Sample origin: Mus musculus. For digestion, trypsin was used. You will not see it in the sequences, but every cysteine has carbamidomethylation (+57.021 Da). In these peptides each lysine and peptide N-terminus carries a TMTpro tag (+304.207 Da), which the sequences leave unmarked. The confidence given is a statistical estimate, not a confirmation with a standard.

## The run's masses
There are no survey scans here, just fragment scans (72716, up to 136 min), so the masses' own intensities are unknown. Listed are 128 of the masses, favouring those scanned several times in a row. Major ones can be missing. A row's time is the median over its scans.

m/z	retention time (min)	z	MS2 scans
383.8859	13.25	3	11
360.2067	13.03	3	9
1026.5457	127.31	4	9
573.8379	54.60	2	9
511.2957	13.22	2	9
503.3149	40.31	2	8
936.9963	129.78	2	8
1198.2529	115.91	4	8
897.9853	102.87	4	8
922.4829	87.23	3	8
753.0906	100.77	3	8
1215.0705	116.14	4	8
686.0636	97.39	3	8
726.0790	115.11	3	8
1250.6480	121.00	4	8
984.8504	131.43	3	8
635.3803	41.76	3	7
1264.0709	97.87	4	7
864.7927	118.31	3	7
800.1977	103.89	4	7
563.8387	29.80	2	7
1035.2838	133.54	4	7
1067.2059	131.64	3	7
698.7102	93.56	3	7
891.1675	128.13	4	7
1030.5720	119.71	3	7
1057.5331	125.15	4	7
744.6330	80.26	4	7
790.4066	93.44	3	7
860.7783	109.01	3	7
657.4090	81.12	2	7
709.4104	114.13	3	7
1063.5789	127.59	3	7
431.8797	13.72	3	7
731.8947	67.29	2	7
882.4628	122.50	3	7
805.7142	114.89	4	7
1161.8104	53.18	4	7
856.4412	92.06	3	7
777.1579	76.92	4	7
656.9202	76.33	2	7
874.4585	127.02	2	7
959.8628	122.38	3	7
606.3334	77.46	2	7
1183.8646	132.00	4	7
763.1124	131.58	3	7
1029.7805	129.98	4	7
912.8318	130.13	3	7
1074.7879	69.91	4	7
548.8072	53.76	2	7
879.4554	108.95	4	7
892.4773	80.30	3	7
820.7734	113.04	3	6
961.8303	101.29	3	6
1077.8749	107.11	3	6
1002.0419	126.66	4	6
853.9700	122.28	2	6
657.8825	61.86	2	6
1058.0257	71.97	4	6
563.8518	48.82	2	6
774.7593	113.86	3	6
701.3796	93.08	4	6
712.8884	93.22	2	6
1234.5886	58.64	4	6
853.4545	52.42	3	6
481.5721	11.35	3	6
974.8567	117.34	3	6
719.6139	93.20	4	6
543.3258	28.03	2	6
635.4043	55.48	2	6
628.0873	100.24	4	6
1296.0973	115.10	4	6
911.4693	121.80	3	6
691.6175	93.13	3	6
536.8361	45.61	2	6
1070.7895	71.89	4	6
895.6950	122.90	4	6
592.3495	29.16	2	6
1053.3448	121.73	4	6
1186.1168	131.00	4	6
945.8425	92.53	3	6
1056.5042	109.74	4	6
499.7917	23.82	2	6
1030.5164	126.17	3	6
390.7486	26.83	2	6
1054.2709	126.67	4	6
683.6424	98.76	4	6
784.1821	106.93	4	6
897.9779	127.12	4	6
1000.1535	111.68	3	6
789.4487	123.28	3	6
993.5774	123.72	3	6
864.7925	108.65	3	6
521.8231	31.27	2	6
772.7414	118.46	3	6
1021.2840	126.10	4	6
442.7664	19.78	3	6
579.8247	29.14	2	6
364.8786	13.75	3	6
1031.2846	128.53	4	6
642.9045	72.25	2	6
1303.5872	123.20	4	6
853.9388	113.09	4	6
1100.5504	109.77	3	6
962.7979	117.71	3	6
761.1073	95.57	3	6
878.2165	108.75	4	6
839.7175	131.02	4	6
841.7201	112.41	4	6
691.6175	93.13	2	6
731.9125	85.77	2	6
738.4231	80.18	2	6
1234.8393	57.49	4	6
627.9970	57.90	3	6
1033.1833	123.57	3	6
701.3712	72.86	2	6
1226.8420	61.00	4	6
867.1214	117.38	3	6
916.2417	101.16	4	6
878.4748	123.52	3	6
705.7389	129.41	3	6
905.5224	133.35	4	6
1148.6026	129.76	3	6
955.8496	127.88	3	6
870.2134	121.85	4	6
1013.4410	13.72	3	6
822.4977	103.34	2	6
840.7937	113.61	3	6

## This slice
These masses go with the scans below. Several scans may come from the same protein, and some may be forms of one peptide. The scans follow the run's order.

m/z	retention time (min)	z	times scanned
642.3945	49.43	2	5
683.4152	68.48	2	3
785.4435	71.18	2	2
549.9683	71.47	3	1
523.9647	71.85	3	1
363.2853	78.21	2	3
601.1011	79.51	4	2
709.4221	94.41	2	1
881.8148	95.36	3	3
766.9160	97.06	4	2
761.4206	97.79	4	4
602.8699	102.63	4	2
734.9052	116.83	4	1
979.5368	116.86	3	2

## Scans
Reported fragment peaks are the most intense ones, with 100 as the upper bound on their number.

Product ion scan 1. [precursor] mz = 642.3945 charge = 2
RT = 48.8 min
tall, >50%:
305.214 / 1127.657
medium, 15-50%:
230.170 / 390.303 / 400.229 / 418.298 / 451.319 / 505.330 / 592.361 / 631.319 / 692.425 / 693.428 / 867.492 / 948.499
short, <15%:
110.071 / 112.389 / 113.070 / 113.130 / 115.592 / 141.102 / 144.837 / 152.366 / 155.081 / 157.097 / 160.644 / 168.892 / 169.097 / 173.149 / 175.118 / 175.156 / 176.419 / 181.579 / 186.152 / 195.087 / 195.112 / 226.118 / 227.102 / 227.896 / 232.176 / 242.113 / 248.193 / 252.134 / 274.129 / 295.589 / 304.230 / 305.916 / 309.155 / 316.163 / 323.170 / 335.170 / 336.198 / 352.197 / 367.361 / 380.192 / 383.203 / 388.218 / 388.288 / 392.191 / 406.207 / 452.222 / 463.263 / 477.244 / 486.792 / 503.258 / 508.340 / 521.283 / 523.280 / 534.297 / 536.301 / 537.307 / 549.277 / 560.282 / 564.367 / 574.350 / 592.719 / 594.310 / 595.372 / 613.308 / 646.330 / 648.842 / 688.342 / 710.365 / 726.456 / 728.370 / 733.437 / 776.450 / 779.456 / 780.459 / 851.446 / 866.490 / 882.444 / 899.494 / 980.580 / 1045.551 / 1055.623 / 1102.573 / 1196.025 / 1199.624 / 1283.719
Shortlist:
- ISSPSGK, probability 85%
Protein: AHNAK nucleoprotein (Ahnak, E9Q616)
Identified fragments: 242.113: PSG internal, 305.214: whole tag, 390.303: a1, 418.298: b1, 451.319: y1, 505.330: b2, 508.340: y2, 564.367: a3, 574.350: b3-H2O, 592.361: b3, 595.372: y3, 692.425: y4, 776.450: b5, 779.456: y5, 866.490: y6

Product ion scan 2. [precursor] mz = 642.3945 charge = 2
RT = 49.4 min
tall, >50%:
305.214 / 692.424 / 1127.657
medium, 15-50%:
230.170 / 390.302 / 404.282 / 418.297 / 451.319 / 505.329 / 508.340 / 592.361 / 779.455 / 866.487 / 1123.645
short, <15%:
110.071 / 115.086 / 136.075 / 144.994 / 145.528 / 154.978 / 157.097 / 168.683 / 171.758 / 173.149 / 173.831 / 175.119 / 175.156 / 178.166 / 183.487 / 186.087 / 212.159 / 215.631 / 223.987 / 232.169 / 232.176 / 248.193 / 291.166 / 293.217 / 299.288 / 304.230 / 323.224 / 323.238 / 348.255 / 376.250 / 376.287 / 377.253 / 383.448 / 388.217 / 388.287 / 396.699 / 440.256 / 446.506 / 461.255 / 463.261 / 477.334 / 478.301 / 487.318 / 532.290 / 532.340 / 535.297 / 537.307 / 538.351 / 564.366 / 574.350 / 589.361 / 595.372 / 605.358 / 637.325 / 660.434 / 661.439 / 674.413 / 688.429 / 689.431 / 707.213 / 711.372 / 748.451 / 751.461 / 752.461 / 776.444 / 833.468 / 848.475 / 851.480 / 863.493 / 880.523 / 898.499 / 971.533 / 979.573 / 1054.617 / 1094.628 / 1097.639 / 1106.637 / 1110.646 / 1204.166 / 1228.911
Same precursor as scan 1. The peaks in common include that scan's b3, b5, y1, y2, y3, y4, y5 and y6.
Shortlist:
- ISSPSGK, probability 90%
Protein: AHNAK nucleoprotein (Ahnak, E9Q616)
Identified fragments: 305.214: whole tag, 390.302: a1, 418.297: b1, 451.319: y1, 477.334: a2, 487.318: b2-H2O, 505.329: b2, 508.340: y2, 564.366: a3, 574.350: b3-H2O, 592.361: b3, 595.372: y3, 674.413: y4-H2O, 692.424: y4, 748.451: a5, 776.444: b5, 779.455: y5, 833.468: b6, 848.475: y6-H2O, 866.487: y6

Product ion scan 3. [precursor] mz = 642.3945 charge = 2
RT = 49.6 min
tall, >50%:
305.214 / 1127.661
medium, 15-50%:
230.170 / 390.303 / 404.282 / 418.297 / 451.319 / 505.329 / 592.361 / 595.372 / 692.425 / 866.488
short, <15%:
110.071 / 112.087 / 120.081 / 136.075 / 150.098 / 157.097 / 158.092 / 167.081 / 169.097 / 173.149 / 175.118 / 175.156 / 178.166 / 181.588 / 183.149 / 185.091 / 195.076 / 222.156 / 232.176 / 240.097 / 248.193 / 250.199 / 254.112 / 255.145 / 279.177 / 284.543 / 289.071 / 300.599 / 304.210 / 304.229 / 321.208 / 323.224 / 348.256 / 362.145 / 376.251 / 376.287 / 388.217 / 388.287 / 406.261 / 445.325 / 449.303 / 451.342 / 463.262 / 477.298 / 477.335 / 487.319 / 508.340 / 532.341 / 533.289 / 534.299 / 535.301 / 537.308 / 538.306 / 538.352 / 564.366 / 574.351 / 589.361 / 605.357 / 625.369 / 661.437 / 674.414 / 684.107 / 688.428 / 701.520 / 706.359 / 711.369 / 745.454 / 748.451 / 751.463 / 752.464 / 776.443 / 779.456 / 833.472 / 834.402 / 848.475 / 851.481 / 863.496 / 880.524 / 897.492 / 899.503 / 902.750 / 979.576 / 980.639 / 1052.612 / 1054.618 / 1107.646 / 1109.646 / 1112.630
Same precursor as scan 1. Shared peaks include scan 1's b3, b5, y1, y2, y3, y4, y5 and y6.
Shortlist:
- ISSPSGK, probability 90%
Protein: AHNAK nucleoprotein (Ahnak, E9Q616)
Identified fragments: 305.214: whole tag, 390.303: a1, 418.297: b1, 451.319: y1, 477.335: a2, 487.319: b2-H2O, 505.329: b2, 508.340: y2, 564.366: a3, 574.351: b3-H2O, 592.361: b3, 595.372: y3, 674.414: y4-H2O, 692.425: y4, 748.451: a5, 776.443: b5, 779.456: y5, 833.472: b6, 848.475: y6-H2O, 866.488: y6

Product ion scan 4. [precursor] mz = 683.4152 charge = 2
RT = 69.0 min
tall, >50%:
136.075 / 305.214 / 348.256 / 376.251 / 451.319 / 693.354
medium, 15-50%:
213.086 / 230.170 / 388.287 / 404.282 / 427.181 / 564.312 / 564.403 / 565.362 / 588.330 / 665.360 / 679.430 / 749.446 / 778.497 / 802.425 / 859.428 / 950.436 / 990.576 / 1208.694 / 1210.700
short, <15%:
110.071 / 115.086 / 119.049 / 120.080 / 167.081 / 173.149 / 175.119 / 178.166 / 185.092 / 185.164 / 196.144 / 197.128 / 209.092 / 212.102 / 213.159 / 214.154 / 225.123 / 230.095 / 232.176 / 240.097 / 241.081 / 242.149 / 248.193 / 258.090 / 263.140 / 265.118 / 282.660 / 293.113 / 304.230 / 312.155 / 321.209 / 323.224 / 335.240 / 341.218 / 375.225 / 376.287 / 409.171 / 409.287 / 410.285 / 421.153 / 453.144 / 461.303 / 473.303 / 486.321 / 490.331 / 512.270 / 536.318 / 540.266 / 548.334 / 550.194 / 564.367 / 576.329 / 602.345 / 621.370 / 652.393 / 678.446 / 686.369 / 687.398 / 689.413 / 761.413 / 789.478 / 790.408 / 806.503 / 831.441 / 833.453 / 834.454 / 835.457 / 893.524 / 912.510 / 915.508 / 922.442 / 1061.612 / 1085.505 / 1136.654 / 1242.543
Shortlist:
- APDVDIK, probability 99%
Protein: AHNAK nucleoprotein (Ahnak, E9Q616)
Identified fragments: 305.214: whole tag, 312.155: PDV internal, 348.256: a1, 376.251: b1, 427.181: PDVD internal, 451.319: y1, 473.303: b2, 540.266: PDVDI internal, 564.403: y2, 588.330: b3, 679.430: y3, 687.398: b4, 778.497: y4, 802.425: b5, 893.524: y5, 915.508: b6, 990.576: y6
Probable co-eluting peptide: VCEPCYEQLNK, 3+, precursor 683.35. Ions: 564.312: b2, 565.362: y2, 678.446: y3, 693.354: b3, 790.408: b4, 806.503: y4, 950.436: b5, 1242.543: b7

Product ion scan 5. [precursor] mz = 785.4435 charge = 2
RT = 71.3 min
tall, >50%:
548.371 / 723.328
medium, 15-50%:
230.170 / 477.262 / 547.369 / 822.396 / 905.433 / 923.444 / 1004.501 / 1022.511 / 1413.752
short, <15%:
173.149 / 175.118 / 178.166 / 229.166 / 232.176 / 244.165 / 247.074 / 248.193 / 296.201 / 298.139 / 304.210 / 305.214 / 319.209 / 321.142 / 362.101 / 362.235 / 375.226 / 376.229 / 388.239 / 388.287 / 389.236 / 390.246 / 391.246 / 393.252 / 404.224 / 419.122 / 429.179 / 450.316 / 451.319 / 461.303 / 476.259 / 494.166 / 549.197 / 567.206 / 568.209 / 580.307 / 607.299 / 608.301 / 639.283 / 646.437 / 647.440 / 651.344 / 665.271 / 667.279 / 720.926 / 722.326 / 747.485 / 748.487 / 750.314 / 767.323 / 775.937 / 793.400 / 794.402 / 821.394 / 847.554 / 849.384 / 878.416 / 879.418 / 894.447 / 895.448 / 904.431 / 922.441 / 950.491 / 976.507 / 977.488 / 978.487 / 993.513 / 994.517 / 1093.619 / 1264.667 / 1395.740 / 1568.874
Shortlist:
- GDMDVTVPK, probability 99%
Protein: AHNAK nucleoprotein (Ahnak, E9Q616)
Identified fragments: 247.074: DM internal, 305.214: whole tag, 362.101: DMD internal, 362.235: b1, 451.319: y1, 477.262: b2, 548.371: y2, 580.307: a3, 608.301: b3, 647.440: y3, 723.328: b4, 748.487: y4, 794.402: a5, 822.396: b5, 847.554: y5, 895.448: a6, 905.433: b6-H2O, 923.444: b6, 994.517: a7, 1004.501: b7-H2O, 1022.511: b7, 1093.619: y7

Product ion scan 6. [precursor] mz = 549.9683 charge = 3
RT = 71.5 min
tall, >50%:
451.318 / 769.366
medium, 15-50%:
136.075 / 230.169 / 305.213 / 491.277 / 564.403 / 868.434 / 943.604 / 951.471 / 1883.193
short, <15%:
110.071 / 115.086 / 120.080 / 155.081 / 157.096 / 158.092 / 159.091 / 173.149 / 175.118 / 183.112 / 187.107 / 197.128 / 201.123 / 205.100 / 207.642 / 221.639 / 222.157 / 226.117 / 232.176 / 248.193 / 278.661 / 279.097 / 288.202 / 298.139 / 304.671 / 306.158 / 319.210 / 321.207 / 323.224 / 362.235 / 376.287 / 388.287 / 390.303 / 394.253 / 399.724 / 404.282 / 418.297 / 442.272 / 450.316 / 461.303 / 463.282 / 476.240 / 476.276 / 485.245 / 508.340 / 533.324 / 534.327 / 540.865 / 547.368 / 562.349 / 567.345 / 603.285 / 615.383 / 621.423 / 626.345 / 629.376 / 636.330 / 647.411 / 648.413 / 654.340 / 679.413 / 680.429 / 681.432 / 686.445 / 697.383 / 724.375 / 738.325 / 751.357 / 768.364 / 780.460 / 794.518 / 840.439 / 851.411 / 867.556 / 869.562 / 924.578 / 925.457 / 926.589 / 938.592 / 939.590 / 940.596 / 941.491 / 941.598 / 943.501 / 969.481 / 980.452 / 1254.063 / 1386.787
Shortlist:
- GEYDVTMPK, probability 99%
Protein: AHNAK nucleoprotein (Ahnak, E9Q616)
Identified fragments: 136.075: Imm-Y, 183.112: VT-H2O internal, 201.123: VT internal, 279.097: YD internal, 305.213: whole tag, 362.235: b1, 451.318: y1, 463.282: a2, 491.277: b2, 626.345: a3, 636.330: b3-H2O, 654.340: b3, 679.413: y3, 751.357: b4-H2O, 769.366: b4, 780.460: y4, 840.439: a5, 868.434: b5, 941.491: a6, 951.471: b6-H2O, 969.481: b6

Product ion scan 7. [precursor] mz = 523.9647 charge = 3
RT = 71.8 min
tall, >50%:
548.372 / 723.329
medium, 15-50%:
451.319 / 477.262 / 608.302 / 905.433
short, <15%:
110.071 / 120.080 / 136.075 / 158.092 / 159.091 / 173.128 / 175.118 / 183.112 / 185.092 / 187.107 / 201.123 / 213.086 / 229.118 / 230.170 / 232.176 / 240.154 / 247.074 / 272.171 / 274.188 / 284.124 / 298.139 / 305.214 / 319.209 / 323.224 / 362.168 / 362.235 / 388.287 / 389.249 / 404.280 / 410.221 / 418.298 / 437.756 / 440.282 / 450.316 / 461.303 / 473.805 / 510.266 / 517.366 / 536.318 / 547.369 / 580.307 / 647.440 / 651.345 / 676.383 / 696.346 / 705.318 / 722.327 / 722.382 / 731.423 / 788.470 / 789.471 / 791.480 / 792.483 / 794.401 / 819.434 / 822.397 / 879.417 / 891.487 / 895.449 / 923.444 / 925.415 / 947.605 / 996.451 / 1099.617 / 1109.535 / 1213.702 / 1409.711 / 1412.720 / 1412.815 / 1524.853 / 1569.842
Same neutral mass as scan 5, at another charge. Recurring here: scan 5's b2, b3, b4, b5, b6, y1, y2 and y3.
Shortlist:
- GDMDVTVPK, probability 99%
Protein: AHNAK nucleoprotein (Ahnak, E9Q616)
Identified fragments: 173.128: VT-CO internal, 183.112: VT-H2O internal, 201.123: VT internal, 247.074: DM internal, 305.214: whole tag, 362.235: b1, 451.319: y1, 477.262: b2, 548.372: y2, 580.307: a3, 608.302: b3, 647.440: y3, 705.318: b4-H2O, 723.329: b4, 794.401: a5, 822.397: b5, 895.449: a6, 905.433: b6-H2O, 923.444: b6

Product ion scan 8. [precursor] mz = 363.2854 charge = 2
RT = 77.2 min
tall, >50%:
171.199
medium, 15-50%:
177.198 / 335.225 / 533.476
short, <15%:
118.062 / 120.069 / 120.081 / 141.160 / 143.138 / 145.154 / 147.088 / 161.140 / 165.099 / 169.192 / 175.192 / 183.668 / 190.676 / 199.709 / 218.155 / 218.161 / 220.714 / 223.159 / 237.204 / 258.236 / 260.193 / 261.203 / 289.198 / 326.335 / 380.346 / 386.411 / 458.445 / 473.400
Shortlist: no peptide assigned

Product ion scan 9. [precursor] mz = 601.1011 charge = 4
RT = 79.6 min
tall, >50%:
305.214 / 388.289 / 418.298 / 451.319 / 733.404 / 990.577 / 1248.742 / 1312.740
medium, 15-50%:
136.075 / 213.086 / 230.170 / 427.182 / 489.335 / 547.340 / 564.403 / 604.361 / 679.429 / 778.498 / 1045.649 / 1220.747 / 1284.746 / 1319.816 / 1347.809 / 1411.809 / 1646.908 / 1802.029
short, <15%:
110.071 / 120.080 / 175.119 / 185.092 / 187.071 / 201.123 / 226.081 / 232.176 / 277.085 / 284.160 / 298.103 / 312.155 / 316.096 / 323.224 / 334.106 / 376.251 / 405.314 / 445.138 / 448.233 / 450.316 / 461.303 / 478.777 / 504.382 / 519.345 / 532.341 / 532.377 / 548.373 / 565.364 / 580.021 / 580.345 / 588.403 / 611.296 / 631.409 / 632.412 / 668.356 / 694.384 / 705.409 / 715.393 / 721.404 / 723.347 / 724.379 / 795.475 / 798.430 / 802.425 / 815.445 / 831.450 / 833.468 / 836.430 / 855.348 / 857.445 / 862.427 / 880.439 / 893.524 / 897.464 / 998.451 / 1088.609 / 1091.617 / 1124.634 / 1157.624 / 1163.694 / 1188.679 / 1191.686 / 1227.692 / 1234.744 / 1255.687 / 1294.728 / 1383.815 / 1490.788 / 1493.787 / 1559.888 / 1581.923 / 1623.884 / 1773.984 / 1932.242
Shortlist:
- IEGEM[+15.9949]KVPDVDIK, probability 99%
Protein: AHNAK nucleoprotein (Ahnak, E9Q616)
Identified fragments: 305.214: whole tag, 312.155: VPD internal, 316.096: GEM[+15.9949]-H2O internal, 334.106: GEM[+15.9949] internal, 418.298: b1, 427.182: PDVD internal, 451.319: y1, 519.345: a2, 547.340: b2, 564.403: y2, 604.361: b3, 679.429: y3, 705.409: a4, 715.393: b4-H2O, 733.404: b4, 778.498: y4, 862.427: b5-H2O, 880.439: b5, 893.524: y5, 990.577: y6, 1248.742: b6-CH4SO, 1284.746: a6, 1294.728: b6-H2O, 1312.740: b6, 1347.809: b7-CH4SO, 1383.815: a7, 1411.809: b7, 1559.888: b9-CH4SO, 1623.884: b9, 1773.984: b11-CH4SO

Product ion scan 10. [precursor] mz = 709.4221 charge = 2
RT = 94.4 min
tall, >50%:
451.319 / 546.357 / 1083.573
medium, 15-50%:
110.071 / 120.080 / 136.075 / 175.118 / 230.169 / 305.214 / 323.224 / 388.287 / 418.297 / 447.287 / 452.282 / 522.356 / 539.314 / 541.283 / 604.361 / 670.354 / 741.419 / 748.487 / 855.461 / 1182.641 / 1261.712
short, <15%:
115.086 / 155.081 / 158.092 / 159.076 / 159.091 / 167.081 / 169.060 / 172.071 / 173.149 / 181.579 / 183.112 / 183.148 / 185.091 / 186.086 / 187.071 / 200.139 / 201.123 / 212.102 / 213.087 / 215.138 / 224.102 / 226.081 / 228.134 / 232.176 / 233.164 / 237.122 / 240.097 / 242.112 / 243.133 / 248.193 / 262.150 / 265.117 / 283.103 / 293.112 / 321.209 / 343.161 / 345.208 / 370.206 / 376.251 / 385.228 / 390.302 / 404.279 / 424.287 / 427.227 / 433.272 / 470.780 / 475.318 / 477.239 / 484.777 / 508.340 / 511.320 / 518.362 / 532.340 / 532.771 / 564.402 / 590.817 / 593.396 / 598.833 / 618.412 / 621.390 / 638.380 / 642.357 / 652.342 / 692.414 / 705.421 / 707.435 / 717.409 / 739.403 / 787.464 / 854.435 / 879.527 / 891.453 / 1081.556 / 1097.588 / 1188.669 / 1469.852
Shortlist:
- FSMPSLK, probability 90%
Protein: AHNAK nucleoprotein (Ahnak, E9Q616)
Identified fragments: 120.080: Imm-F, 305.214: whole tag, 424.287: a1, 451.319: y1, 452.282: b1, 511.320: a2, 539.314: b2, 564.402: y2, 642.357: a3, 652.342: b3-H2O, 670.354: b3, 748.487: y4, 854.435: b5, 879.527: y5

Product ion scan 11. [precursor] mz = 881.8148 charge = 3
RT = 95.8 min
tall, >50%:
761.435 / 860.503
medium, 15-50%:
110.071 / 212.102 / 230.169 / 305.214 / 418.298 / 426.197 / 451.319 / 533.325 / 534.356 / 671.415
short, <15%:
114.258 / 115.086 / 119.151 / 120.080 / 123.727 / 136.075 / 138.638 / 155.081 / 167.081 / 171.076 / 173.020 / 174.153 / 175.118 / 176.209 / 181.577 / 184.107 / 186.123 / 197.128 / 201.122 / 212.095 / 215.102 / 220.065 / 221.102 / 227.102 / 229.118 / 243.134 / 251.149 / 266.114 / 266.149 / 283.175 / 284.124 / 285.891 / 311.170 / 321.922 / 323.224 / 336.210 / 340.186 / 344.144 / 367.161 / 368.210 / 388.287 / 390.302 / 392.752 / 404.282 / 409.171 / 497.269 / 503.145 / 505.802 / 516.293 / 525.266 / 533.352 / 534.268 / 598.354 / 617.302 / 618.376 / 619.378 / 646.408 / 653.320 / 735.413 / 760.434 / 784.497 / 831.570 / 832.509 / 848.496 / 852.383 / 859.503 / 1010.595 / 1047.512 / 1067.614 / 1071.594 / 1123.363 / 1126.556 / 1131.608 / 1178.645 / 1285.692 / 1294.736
Shortlist:
- LDIDVPNVDVQGPELHM[+15.9949]K, probability 99%
Protein: AHNAK nucleoprotein (Ahnak, E9Q616)
Identified fragments: 110.071: Imm-H, 155.081: GP internal, 184.107: PN-CO internal, 197.128: VP internal, 201.122: DI-CO internal, 212.102: PN internal, 215.102: DV internal, 227.102: PE internal, 229.118: DI internal, 243.134: EL internal, 251.149: LH internal, 266.114: GPE-H2O internal, 284.124: GPE internal, 305.214: whole tag, 311.170: VPN internal, 336.210: y3-CH4SO++, 340.186: PEL internal, 344.144: DID internal, 368.210: y3++, 390.302: a1, 418.298: b1, 426.197: DVPN internal, 451.319: y1, 525.266: PNVDV internal, 533.325: b2, 534.356: y2-CH4SO, 598.354: y2, 646.408: b3, 653.320: PNVDVQ internal, 671.415: y3-CH4SO, 735.413: y3, 761.435: b4, 784.497: y4-CH4SO, 832.509: a5, 848.496: y4, 860.503: b5, 1010.595: y6-CH4SO, 1067.614: y7-CH4SO, 1071.594: b7, 1131.608: y7, 1285.692: b9, 1294.736: y9-CH4SO

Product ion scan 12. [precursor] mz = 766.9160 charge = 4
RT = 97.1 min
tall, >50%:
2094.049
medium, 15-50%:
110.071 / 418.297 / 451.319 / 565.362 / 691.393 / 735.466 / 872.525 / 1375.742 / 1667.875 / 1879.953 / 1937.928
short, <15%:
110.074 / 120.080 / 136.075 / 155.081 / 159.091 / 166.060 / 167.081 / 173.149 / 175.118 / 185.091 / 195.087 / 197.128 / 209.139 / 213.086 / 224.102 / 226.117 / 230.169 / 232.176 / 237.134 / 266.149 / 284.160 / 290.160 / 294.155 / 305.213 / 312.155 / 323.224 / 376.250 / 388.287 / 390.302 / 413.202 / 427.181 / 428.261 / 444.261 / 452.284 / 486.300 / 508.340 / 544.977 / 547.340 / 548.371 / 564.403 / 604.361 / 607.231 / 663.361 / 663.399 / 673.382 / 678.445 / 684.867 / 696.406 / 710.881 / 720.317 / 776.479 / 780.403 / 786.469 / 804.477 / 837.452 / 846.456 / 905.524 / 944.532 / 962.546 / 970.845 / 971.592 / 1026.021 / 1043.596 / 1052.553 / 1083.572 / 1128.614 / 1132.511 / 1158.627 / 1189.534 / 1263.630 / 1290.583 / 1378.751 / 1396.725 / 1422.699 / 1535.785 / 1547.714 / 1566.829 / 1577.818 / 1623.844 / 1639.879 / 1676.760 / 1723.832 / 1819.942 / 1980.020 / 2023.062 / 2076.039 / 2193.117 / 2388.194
Shortlist:
- IEGSITGPSVEIGTPDVDVHGLGGK + a sodium ion in place of a proton (+21.982 Da) (site open), probability 90%
Protein: AHNAK nucleoprotein (Ahnak, E9Q616)
Identified fragments: 110.071: Imm-H, 155.081: GP internal, 167.081: PS-H2O internal, 185.091: PS internal, 195.087: HG internal, 209.139: VH-CO internal, 213.086: PD internal, 237.134: VH internal, 266.149: PSV-H2O internal, 284.160: PSV internal, 294.155: VHG internal, 305.213: whole tag, 312.155: PDV internal, 390.302: a1, 413.202: TPDV internal, 418.297: b1, 427.181: PDVD internal, 451.319: y1, 486.300: y7++, 508.340: y2, 547.340: b2, 565.362: y3, 604.361: b3, 663.399: a4, 673.382: b4-H2O, 678.445: y4, 691.393: b4, 735.466: y5, 776.479: a5, 786.469: b5-H2O, 804.477: b5, 872.525: y6, 905.524: b6, 944.532: b7-H2O, 962.546: b7, 971.592: y7, 1128.614: b9-H2O, 1396.725: b11, 1566.829: b13, 1639.879: a14, 1667.875: b14, 1819.942: y15, 1879.953: b16, 2076.039: b18-H2O, 2094.049: b18, 2193.117: b19

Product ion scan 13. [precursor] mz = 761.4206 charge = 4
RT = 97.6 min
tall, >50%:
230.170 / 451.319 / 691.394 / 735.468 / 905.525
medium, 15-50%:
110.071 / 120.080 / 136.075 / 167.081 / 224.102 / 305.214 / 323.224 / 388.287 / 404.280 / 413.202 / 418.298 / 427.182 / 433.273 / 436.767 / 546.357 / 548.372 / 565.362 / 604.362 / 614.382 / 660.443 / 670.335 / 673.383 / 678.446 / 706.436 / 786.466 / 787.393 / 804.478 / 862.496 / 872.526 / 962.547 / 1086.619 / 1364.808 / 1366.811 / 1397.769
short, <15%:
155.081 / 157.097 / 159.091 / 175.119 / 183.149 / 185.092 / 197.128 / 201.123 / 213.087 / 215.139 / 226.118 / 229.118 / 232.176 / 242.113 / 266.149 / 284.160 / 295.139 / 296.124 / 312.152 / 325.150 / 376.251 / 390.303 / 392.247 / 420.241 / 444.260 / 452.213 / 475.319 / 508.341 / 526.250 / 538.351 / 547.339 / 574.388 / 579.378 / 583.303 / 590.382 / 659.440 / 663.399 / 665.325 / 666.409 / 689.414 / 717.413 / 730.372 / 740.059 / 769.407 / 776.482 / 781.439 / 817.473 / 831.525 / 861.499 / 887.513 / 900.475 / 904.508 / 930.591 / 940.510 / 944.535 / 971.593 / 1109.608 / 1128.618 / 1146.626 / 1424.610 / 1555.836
Relative to scan 12, the neutral mass is about 21.98 Da lighter. Recurring here: that scan's b7, y1, y2, y3, y4, y5, y6 and y7.
Shortlist:
- IEGSITGPSVEIGTPDVDVHGLGGK, probability 99%
Protein: AHNAK nucleoprotein (Ahnak, E9Q616)
Identified fragments: 110.071: Imm-H, 155.081: GP internal, 157.097: PS-CO internal, 167.081: PS-H2O internal, 185.092: PS internal, 197.128: IT-H2O internal, 201.123: SI internal, 213.087: PD internal, 215.139: IT internal, 224.102: GPS-H2O internal, 229.118: VE internal, 242.113: GPS internal, 266.149: PSV-H2O internal, 284.160: PSV internal, 305.214: whole tag, 312.152: PDV internal, 390.303: a1, 413.202: PSVE internal, 418.298: b1, 427.182: PDVD internal, 436.767: y6++, 451.319: y1, 508.341: y2, 526.250: PDVDV internal, 547.339: b2, 565.362: y3, 583.303: PSVEIG internal, 604.362: b3, 663.399: a4, 673.383: b4-H2O, 678.446: y4, 691.394: b4, 735.468: y5, 776.482: a5, 786.466: b5-H2O, 804.478: b5, 872.526: y6, 887.513: b6-H2O, 905.525: b6, 940.510: y16-NH3++, 944.535: b7-H2O, 962.547: b7, 971.593: y7, 1086.619: y8, 1128.618: b9-H2O, 1146.626: b9, 1397.769: y11, 1555.836: y13

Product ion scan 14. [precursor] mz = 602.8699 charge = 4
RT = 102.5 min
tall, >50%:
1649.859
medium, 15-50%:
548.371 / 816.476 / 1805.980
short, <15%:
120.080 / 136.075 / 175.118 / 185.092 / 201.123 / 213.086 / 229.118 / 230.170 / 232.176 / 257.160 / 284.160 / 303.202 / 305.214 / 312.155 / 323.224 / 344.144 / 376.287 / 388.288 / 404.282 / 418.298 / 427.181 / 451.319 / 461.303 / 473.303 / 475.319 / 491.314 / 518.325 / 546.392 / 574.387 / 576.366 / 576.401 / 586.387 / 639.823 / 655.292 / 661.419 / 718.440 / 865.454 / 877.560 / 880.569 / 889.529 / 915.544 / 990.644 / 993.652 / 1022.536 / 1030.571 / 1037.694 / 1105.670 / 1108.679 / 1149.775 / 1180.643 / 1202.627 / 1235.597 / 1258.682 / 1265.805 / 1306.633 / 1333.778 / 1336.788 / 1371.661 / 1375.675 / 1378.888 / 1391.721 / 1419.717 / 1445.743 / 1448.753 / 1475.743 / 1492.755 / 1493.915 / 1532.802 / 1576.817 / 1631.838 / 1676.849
Shortlist:
- VSLPDVDLDLKGPK, probability 99%
Protein: AHNAK nucleoprotein (Ahnak, E9Q616)
Identified fragments: 303.202: y3++, 305.214: whole tag, 312.155: PDV internal, 344.144: DLD internal, 376.287: a1, 404.282: b1, 427.181: PDVD internal, 451.319: y1, 473.303: b2-H2O, 491.314: b2, 548.371: y2, 576.401: a3, 586.387: b3-H2O, 655.292: PDVDLD internal, 661.419: DLK internal, 718.440: DLKG internal, 816.476: b5, 915.544: b6, 1030.571: b7, 1037.694: y4, 1258.682: b9, 1265.805: y6, 1378.888: y7, 1493.915: y8

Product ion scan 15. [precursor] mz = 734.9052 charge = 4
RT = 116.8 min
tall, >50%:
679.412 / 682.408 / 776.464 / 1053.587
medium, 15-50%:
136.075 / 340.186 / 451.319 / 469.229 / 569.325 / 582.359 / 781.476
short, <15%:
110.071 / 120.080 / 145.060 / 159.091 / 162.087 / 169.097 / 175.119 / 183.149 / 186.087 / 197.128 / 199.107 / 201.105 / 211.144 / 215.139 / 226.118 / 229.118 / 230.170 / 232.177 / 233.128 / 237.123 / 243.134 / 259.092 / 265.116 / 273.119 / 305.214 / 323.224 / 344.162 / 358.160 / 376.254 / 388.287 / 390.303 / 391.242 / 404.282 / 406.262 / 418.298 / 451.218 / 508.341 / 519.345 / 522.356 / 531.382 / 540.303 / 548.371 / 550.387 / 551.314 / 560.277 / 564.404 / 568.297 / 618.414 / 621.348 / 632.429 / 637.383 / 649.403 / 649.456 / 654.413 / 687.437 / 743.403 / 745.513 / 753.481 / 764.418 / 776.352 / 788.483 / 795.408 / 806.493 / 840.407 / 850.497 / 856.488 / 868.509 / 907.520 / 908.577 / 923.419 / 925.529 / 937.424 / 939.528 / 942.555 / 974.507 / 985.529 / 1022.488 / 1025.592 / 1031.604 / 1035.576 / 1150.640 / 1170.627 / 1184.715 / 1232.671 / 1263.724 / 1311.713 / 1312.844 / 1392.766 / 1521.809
Shortlist:
- TYLVSGQPLEEVITYYPPMK, probability 99%
Protein: Prostaglandin E synthase 2 (Ptges2, Q8BWM0)
Identified fragments: 136.075: Imm-Y, 145.060: SG internal, 183.149: PL-CO internal, 186.087: GQ internal, 197.128: IT-H2O internal, 211.144: PL internal, 215.139: IT internal, 226.118: QP internal, 229.118: EV internal, 237.123: TY-CO internal, 243.134: LE internal, 259.092: EE internal, 265.116: TY internal, 273.119: SGQ internal, 305.214: whole tag, 340.186: PLE internal, 358.160: EEV internal, 406.262: b1, 451.319: y1, 469.229: PLEE internal, 551.314: b2-H2O, 568.297: PLEEV internal, 569.325: b2, 582.359: y2, 654.413: a3, 679.412: y3, 682.408: b3, 753.481: a4, 776.464: y4, 781.476: b4, 850.497: b5-H2O, 868.509: b5, 907.520: b6-H2O, 925.529: b6, 939.528: y5, 1025.592: a7, 1035.576: b7-H2O, 1053.587: b7, 1150.640: b8, 1263.724: b9, 1392.766: b10, 1521.809: b11

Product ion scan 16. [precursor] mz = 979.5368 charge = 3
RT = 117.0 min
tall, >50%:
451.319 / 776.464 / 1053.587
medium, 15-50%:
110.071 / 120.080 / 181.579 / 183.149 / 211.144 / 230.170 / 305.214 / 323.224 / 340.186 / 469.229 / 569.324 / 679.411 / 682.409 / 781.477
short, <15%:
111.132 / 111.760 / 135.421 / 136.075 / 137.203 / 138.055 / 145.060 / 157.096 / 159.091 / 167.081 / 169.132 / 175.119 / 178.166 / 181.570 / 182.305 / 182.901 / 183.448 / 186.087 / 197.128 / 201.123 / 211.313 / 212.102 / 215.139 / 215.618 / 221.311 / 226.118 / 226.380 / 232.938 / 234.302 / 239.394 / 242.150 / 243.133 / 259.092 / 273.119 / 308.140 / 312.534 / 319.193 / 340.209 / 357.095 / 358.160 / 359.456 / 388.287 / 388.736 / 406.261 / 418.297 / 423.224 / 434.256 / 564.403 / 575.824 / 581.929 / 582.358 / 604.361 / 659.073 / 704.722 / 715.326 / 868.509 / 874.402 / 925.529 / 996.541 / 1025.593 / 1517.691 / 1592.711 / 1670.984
Same neutral mass as scan 15, at another charge and at about the same time. The peaks in common include scan 15's b4, b5, b6, b7, y1, y2, y3 and y4.
Shortlist:
- TYLVSGQPLEEVITYYPPMK, probability 99%
Protein: Prostaglandin E synthase 2 (Ptges2, Q8BWM0)
Identified fragments: 136.075: Imm-Y, 145.060: SG internal, 183.149: PL-CO internal, 186.087: GQ internal, 197.128: IT-H2O internal, 211.144: PL internal, 215.139: IT internal, 226.118: QP internal, 243.133: LE internal, 259.092: EE internal, 273.119: SGQ internal, 305.214: whole tag, 340.186: PLE internal, 340.209: y3++, 358.160: EEV internal, 388.736: y4++, 406.261: b1, 451.319: y1, 469.229: PLEE internal, 569.324: b2, 582.358: y2, 679.411: y3, 682.409: b3, 776.464: y4, 781.477: b4, 868.509: b5, 925.529: b6, 1025.593: a7, 1053.587: b7

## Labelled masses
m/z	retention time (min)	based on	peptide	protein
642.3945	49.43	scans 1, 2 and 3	ISSPSGK	Ahnak
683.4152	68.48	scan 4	APDVDIK	Ahnak
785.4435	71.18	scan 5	GDMDVTVPK	Ahnak
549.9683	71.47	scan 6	GEYDVTMPK	Ahnak
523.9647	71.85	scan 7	GDMDVTVPK	Ahnak
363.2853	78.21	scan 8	no label	-
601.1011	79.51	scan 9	IEGEM[+15.9949]KVPDVDIK	Ahnak
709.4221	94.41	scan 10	FSMPSLK	Ahnak
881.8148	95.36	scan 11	LDIDVPNVDVQGPELHM[+15.9949]K	Ahnak
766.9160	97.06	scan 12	IEGSITGPSVEIGTPDVDVHGLGGK, carrying a sodium ion in place of a proton (+21.982 Da) at an undetermined site	Ahnak
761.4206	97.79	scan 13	IEGSITGPSVEIGTPDVDVHGLGGK	Ahnak
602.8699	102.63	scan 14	VSLPDVDLDLKGPK	Ahnak
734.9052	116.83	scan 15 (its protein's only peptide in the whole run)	TYLVSGQPLEEVITYYPPMK	Ptges2 (rests on one peptide)
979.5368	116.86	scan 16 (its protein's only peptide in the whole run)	TYLVSGQPLEEVITYYPPMK	Ptges2 (rests on one peptide)

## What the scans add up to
- Scans 1, 2, 3, 4, 5, 6, 7, 9, 10, 11, 12, 13 and 14: 9 peptides of AHNAK nucleoprotein (Ahnak, E9Q616). These scans cover residues 410-434, 563-569, 858-875, 961-969, 1005-1011, 1066-1079, 1097-1103 and 1210-1231 of its 5656 residues.